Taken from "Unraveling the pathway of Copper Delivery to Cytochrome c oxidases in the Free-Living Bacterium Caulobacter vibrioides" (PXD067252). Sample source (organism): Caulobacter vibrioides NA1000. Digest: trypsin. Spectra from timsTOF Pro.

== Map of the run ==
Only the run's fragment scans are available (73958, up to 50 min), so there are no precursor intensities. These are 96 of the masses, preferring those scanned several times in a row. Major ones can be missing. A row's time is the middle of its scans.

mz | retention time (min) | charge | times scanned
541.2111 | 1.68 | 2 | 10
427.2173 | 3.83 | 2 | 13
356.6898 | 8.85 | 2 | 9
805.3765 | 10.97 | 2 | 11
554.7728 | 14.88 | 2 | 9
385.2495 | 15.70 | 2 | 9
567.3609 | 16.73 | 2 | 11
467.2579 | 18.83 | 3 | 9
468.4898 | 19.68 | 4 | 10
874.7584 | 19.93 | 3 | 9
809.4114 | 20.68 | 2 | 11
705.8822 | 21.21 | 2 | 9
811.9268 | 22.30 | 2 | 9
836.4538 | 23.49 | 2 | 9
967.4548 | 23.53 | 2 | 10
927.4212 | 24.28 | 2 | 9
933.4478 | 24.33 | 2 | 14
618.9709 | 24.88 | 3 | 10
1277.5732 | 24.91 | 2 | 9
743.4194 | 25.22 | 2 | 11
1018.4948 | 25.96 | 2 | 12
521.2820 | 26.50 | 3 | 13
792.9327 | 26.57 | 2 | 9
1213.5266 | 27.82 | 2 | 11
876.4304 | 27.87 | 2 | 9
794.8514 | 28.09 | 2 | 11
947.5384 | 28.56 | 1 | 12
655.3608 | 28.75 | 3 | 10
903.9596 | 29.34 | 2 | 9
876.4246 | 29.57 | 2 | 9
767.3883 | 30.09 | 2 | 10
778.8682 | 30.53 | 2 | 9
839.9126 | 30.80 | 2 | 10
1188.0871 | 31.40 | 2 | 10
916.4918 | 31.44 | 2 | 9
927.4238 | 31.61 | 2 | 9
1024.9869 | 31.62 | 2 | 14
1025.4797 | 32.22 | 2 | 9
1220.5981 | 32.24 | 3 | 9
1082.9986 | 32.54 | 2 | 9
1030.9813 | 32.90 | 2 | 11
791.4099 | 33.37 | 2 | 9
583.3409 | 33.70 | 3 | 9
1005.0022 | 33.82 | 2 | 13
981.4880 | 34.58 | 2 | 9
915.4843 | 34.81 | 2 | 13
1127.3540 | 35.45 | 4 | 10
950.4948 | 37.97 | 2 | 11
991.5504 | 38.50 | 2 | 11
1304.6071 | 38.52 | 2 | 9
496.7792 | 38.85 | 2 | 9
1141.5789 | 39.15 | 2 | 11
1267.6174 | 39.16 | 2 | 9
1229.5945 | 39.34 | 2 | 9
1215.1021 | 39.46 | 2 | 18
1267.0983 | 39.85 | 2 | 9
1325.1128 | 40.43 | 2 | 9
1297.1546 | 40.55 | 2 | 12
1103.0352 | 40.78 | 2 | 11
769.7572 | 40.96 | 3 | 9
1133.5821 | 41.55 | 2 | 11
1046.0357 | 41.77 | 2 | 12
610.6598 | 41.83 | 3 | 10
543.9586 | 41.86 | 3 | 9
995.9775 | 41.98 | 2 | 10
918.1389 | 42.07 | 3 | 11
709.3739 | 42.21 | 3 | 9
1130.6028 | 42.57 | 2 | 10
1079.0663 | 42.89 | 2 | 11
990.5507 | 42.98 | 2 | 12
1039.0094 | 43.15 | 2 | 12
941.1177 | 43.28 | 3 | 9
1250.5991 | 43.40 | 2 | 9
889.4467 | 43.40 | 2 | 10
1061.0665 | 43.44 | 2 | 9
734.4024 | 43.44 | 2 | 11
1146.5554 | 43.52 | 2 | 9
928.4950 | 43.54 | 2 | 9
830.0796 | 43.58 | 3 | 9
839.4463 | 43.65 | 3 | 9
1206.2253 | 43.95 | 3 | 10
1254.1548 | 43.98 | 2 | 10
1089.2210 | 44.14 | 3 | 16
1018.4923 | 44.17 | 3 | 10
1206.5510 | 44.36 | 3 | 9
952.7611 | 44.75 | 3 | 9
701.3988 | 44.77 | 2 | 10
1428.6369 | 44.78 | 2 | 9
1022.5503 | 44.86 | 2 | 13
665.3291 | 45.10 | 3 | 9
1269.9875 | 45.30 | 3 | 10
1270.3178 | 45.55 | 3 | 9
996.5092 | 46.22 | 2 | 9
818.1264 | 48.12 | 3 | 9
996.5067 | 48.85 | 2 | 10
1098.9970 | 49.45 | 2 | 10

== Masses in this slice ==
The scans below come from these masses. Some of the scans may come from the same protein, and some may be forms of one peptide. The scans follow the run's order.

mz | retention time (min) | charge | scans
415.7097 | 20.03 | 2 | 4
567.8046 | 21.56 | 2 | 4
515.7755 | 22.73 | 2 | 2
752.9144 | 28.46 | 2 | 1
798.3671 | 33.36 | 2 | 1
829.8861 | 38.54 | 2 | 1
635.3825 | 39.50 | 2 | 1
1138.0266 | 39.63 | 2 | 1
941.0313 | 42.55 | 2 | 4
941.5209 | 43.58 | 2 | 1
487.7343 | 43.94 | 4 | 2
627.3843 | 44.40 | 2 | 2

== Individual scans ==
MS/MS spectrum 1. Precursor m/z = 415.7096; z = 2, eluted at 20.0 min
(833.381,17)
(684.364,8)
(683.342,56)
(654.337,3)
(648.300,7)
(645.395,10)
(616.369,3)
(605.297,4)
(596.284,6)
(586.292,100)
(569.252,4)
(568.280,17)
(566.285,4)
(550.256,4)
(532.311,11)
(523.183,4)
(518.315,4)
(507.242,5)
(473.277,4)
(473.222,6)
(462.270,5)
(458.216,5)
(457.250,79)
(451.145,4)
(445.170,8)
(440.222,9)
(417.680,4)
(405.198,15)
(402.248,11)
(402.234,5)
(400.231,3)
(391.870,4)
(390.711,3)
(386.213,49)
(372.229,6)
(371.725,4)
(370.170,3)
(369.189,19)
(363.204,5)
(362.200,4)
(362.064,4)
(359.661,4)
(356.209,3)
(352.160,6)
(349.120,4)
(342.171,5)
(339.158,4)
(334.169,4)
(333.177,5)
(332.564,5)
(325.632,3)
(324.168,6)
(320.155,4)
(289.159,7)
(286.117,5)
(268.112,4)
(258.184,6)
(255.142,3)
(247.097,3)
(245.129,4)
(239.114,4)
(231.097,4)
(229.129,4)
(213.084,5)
Identified fragments:
- 229.13: y4²⁺
- 245.13: b2
- 289.16: y2
- 333.18: y6-H2O²⁺
- 342.17: y6²⁺
- 369.19: y3-NH3
- 386.21: y3
- 440.22: y4-NH3
- 457.25: y4
- 568.28: y5-H2O
- 586.29: y5
- 683.34: y6
Assignment: FPEAPNR
Match probability: 99%

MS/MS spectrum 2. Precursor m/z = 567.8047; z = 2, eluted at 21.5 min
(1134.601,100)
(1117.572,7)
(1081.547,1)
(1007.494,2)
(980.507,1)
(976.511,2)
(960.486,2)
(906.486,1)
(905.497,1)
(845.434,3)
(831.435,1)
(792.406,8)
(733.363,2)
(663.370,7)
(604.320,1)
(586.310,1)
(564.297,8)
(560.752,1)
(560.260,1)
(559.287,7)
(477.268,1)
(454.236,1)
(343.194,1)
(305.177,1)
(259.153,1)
Identified fragments:
- 305.18: y3
- 343.19: b4
- 454.24: b5-H2O
- 477.27: y5
- 559.29: prec-NH3²⁺
- 564.30: y6
- 663.37: y7
- 792.41: y8
- 905.50: y9
- 976.51: y10
- 1134.60: prec
Assignment: ASAIEVSATSAK
Match probability: 99%

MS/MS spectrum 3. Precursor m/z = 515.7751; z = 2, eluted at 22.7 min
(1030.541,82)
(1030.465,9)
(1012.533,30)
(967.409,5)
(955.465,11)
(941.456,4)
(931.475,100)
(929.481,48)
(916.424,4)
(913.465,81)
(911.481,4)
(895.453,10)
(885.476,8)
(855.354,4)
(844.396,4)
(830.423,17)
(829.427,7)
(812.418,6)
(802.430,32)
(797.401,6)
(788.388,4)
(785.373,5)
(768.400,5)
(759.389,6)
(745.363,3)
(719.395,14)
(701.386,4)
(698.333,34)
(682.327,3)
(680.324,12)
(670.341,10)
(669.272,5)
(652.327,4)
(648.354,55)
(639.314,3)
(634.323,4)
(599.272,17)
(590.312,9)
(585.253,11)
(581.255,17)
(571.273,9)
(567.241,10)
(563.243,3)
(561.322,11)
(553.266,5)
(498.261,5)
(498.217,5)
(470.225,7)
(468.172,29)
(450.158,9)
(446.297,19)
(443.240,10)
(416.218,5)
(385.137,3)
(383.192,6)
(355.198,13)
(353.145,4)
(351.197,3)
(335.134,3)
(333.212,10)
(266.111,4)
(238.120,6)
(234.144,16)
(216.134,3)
Identified fragments:
- 216.13: y2-H2O
- 234.14: y2
- 333.21: y3
- 351.20: y7-H2O²⁺
- 355.20: a4
- 383.19: b4
- 446.30: y4
- 470.23: b5
- 561.32: y5
- 567.24: b6-H2O
- 585.25: b6
- 648.35: y6
- 670.34: a7
- 680.32: b7-H2O
- 698.33: b7
- 701.39: y7-H2O
- 719.40: y7
- 797.40: b8
- 802.43: y8
- 913.47: y9-H2O
- 931.48: y9
- 1030.54: prec
Assignment: VET(-18.01)ASDLVSK
Match probability: 85%

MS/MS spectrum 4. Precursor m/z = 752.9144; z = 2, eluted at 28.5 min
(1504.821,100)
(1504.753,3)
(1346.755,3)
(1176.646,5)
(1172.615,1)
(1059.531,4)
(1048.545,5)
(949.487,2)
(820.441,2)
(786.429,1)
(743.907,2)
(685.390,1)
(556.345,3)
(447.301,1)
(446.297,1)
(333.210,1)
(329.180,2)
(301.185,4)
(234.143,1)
Against scan 3, this peptide measures about 474.28 Da heavier. The peaks in common include that scan's y2, y3 and y4. Moved by the same mass: scan 3's b6 to 1059.53 (b11 here), b7 to 1172.62 (b12 here).
Identified fragments:
- 234.14: y2
- 301.19: a4
- 329.18: b4
- 333.21: y3
- 446.30: y4
- 556.35: b6
- 685.39: b7
- 743.91: prec-H2O²⁺
- 786.43: b8
- 820.44: y8
- 949.49: y9
- 1048.55: y10
- 1059.53: b11
- 1172.62: b12
- 1176.65: y11
- 1346.76: y13
- 1504.82: prec
Assignment: SAGIKVETASDLVSK
Match probability: 99%

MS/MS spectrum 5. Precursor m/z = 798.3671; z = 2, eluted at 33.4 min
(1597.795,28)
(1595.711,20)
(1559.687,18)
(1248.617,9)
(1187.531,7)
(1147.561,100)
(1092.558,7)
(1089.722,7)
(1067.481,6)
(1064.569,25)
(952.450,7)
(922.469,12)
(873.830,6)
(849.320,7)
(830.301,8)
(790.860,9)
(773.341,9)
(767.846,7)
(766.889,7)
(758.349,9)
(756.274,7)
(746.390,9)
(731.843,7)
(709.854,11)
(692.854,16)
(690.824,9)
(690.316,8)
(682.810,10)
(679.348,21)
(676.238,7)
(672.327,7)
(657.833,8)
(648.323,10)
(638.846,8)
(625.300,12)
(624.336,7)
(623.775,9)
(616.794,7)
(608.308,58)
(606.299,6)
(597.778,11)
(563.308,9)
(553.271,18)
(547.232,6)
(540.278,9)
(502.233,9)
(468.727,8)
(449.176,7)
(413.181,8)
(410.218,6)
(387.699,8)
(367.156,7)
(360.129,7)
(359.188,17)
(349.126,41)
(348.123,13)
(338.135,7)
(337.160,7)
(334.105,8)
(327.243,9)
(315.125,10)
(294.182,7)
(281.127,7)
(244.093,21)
Identified fragments:
- 294.18: y2
- 348.12: b3
- 449.18: b4
- 608.31: y5
- 679.35: y6
- 1147.56: y10
- 1187.53: b11
- 1248.62: y11
Assignment: AEM(+15.99)TPEELAAQDFK
Match probability: 90%

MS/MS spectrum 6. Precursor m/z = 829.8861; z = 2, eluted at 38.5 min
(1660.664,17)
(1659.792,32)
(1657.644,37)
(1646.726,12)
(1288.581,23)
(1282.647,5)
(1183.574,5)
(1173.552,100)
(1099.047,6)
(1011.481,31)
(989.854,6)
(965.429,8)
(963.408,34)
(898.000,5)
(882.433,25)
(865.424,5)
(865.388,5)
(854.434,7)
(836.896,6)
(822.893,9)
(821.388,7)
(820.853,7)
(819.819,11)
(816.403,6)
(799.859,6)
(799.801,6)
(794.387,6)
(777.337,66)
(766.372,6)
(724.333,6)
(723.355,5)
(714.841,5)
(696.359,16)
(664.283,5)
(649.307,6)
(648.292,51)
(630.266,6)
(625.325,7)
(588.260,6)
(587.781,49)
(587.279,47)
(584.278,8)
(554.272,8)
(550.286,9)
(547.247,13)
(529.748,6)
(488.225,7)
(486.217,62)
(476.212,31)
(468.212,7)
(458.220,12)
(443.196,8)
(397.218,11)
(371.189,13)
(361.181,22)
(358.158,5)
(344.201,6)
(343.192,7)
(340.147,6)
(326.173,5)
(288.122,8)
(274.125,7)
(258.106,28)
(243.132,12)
Identified fragments:
- 243.13: internal-EL
- 258.11: b3
- 326.17: internal-LDP
- 340.15: internal-ELD-H2O
- 358.16: internal-ELD
- 361.18: y3
- 371.19: b4
- 458.22: a5
- 468.21: b5-H2O
- 476.21: y4
- 486.22: b5
- 529.75: y9-H2O²⁺
- 547.25: y5
- 587.28: y10²⁺
- 587.78: y10²⁺ M+1
- 648.29: y6
- 696.36: b7
- 777.34: y7
- 821.39: prec-NH3²⁺
- 854.43: a8
- 882.43: b8
- 963.41: y8
- 1011.48: b9
- 1173.55: y10
- 1183.57: b11
- 1288.58: y11
Assignment: GAELDPLWETADADR
Match probability: 99%

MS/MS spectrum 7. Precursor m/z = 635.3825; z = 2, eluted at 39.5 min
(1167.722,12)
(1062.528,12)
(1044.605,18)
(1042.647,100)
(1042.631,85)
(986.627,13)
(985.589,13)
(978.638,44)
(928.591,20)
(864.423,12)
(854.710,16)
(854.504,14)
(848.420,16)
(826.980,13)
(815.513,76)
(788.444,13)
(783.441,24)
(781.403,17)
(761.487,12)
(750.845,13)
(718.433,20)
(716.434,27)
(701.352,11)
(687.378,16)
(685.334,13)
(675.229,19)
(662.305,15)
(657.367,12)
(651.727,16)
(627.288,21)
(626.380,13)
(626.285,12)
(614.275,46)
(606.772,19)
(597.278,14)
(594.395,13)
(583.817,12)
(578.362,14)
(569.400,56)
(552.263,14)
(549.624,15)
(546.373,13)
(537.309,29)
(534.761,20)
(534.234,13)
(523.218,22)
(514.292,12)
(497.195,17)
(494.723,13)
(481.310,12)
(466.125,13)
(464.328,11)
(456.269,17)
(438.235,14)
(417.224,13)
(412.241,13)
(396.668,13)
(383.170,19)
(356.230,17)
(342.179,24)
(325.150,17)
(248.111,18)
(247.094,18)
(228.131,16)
Identified fragments:
- 228.13: b2
- 325.15: b4-NH3
- 342.18: b4
- 438.24: b5-NH3
- 537.31: b6-NH3
- 569.40: y5
- 578.36: y11²⁺
- 626.38: prec-H2O²⁺
- 701.35: b7
- 716.43: y6
- 781.40: b8-NH3
- 815.51: y7
- 928.59: y8
- 978.64: y10-CH4SO
- 1042.63: y10
Assignment: NIGGLVM(+15.99)PVILK
Match probability: 99%

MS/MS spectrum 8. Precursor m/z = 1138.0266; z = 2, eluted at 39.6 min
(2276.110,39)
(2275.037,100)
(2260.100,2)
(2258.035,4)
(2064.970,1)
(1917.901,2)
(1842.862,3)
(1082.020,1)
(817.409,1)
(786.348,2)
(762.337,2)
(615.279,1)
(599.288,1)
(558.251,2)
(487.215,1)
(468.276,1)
Identified fragments:
- 599.29: y4
- 1842.86: y15
- 2275.04: prec
Assignment: AEMTPEELAAQDFKDNFYR
Match probability: 60%
Further peaks fit a co-eluting peptide: ESAAQAGFTGEIQSLTSGC(+57.02)AYK/2 at m/z 1138.53, with b5 487.22, b6 558.25, b8 762.34, y7 786.35, y18 1917.90

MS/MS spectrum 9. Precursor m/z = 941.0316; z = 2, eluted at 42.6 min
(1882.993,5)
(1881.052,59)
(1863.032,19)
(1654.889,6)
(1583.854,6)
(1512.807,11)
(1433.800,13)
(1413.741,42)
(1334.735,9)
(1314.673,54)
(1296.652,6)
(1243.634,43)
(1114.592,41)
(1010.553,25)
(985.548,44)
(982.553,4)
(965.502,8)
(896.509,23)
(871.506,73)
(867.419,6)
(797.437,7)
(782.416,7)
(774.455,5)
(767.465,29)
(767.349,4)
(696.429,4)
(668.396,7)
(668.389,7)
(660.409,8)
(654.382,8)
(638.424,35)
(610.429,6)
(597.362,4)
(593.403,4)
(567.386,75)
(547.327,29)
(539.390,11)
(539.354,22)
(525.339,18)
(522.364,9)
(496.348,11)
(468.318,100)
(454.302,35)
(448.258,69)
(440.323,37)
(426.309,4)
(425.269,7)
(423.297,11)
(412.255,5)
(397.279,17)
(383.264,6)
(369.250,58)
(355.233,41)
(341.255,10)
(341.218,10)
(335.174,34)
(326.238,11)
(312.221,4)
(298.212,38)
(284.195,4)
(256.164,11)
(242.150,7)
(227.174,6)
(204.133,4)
Identified fragments:
- 204.13: y2
- 227.17: b2
- 242.15: internal-AAV
- 256.16: internal-LAA
- 298.21: b3
- 335.17: y3
- 341.22: internal-AAVV
- 341.26: a4
- 355.23: internal-LAAV
- 369.25: b4
- 440.32: a5
- 448.26: y4
- 468.32: b5
- 539.39: a6
- 547.33: y5
- 567.39: b6
- 610.43: a7
- 638.42: b7
- 660.41: y6
- 767.47: b8
- 774.46: y7
- 871.51: y8
- 896.51: b9
- 982.55: a10
- 985.55: y9
- 1010.55: b10
- 1114.59: y10
- 1243.63: y11
- 1296.65: y12-H2O
- 1314.67: y12
- 1334.74: b13
- 1413.74: y13
- 1433.80: b14
- 1512.81: y14
- 1583.85: y15
- 1654.89: y16
- 1881.05: prec
Assignment: LLAAVVAEENPNLVLMGK
Match probability: 99%

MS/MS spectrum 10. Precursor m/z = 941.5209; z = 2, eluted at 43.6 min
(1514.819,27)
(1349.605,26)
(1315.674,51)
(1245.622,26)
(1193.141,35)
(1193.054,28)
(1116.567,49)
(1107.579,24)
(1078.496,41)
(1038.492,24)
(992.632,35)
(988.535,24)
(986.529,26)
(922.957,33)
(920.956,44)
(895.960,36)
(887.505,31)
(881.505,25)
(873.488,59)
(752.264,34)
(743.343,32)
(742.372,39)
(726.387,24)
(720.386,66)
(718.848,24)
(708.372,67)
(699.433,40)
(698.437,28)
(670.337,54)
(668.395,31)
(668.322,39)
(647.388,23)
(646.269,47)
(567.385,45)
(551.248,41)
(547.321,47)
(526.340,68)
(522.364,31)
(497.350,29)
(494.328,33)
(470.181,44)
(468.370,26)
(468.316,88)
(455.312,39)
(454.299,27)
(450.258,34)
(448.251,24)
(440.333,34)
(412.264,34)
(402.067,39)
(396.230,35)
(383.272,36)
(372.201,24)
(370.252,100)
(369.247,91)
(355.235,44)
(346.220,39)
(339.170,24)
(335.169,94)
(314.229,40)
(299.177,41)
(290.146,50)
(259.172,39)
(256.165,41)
Identified fragments:
- 335.17: y3
- 369.25: b4
- 448.25: y4
- 468.32: b5
- 547.32: y5
- 567.39: b6
- 986.53: y9
- 1315.67: y12
Assignment: LLAAVVAEEN(+0.98)PNLVLMGK
Match probability: 45%
Other candidates: LLAAVVAEENPN(+0.98)LVLMGK (prob. 20%)

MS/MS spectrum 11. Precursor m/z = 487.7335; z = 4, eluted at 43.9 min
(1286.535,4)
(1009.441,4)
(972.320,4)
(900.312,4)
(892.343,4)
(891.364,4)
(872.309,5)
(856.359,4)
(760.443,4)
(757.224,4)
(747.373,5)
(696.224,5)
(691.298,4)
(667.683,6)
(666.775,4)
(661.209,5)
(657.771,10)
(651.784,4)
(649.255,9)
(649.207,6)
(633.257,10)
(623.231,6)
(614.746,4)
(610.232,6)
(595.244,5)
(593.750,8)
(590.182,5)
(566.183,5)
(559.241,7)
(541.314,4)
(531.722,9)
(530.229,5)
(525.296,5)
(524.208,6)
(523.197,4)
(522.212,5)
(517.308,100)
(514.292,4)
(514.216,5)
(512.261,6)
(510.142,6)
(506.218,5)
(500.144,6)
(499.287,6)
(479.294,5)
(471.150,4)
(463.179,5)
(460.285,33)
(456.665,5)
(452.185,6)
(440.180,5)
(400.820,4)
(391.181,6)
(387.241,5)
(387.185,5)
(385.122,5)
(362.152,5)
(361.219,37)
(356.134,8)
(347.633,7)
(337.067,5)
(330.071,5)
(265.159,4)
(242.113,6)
Identified fragments: -
Assignment: unknown

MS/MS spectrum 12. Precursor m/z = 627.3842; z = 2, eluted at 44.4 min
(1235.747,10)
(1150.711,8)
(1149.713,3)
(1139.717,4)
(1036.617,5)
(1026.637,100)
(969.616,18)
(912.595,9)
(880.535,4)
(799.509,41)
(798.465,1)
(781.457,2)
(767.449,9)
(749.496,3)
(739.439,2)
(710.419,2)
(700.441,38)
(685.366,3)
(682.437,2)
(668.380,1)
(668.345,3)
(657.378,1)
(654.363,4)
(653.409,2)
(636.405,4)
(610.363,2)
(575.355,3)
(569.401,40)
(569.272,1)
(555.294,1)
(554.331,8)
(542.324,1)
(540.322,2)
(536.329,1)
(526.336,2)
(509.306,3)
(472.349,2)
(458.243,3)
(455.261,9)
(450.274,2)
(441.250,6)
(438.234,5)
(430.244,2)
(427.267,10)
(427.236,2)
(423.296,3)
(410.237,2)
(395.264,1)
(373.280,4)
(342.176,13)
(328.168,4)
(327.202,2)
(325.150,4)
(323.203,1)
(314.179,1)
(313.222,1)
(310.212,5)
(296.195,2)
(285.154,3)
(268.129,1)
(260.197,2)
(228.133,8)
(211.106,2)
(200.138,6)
Relative to scan 7, this peptide measures about 16.00 Da lighter. The peaks in common include that scan's b2, b4 and y5. Shifted by that mass: scan 7's b7 to 685.37, y6 to 700.44, y7 to 799.51, y8 to 912.60, y10 to 1026.64.
Identified fragments:
- 200.14: a2
- 211.11: b2-NH3
- 228.13: b2
- 260.20: y2
- 268.13: b3-NH3
- 285.15: b3
- 310.21: internal-PVI
- 314.18: a4
- 325.15: b4-NH3
- 327.20: internal-GGLV
- 328.17: internal-VMP
- 342.18: b4
- 373.28: y3
- 423.30: internal-PVIL
- 427.24: internal-VMPV
- 427.27: a5
- 438.23: b5-NH3
- 441.25: internal-LVMP
- 455.26: b5
- 472.35: y4
- 526.34: a6
- 554.33: b6
- 569.40: y5
- 657.38: a7
- 668.35: b7-NH3
- 685.37: b7
- 700.44: y6
- 799.51: y7
- 912.60: y8
- 969.62: y9
- 1026.64: y10
- 1139.72: y11
Assignment: NIGGLVMPVILK
Match probability: 99%

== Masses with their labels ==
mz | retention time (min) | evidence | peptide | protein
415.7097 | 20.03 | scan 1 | FPEAPNR | Membrane alanine aminopeptidase (A0A0H3C5Y0)
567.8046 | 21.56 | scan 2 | ASAIEVSATSAK | Electron transfer flavoprotein subunit beta (A0A0H3C4K0)
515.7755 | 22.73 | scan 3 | VET(-18.01)ASDLVSK | Electron transfer flavoprotein subunit beta (A0A0H3C4K0)
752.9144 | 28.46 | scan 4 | SAGIKVETASDLVSK | Electron transfer flavoprotein subunit beta (A0A0H3C4K0)
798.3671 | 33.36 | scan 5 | AEM(+15.99)TPEELAAQDFK | Membrane alanine aminopeptidase (A0A0H3C5Y0)
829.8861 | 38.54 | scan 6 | GAELDPLWETADADR | Membrane alanine aminopeptidase (A0A0H3C5Y0)
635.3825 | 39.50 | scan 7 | NIGGLVM(+15.99)PVILK | Membrane alanine aminopeptidase (A0A0H3C5Y0)
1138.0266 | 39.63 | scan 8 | AEMTPEELAAQDFKDNFYR (uncertain) | Membrane alanine aminopeptidase (A0A0H3C5Y0), if the peptide is right
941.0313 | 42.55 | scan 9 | LLAAVVAEENPNLVLMGK | Electron transfer flavoprotein subunit beta (A0A0H3C4K0)
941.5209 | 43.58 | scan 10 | LLAAVVAEEN(+0.98)PNLVLMGK (only a guess) | Electron transfer flavoprotein subunit beta (A0A0H3C4K0), if the peptide is right
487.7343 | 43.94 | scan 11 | unknown | -
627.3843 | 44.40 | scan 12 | NIGGLVMPVILK | Membrane alanine aminopeptidase (A0A0H3C5Y0)

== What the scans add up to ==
- Scans 1, 5, 6, 7 and 12: 4 peptides of Membrane alanine aminopeptidase (CCNA_01202, A0A0H3C5Y0). These scans cover residues 669-682, 692-703, 740-754 and 773-779 of its 807 residues. Scan 8 may belong here too.
- Scans 2, 3, 4 and 9: 4 peptides of Electron transfer flavoprotein subunit beta (CCNA_00764, A0A0H3C4K0). These scans cover residues 100-117, 143-154 and 227-241 of its 248 residues. Scan 10 may belong here too.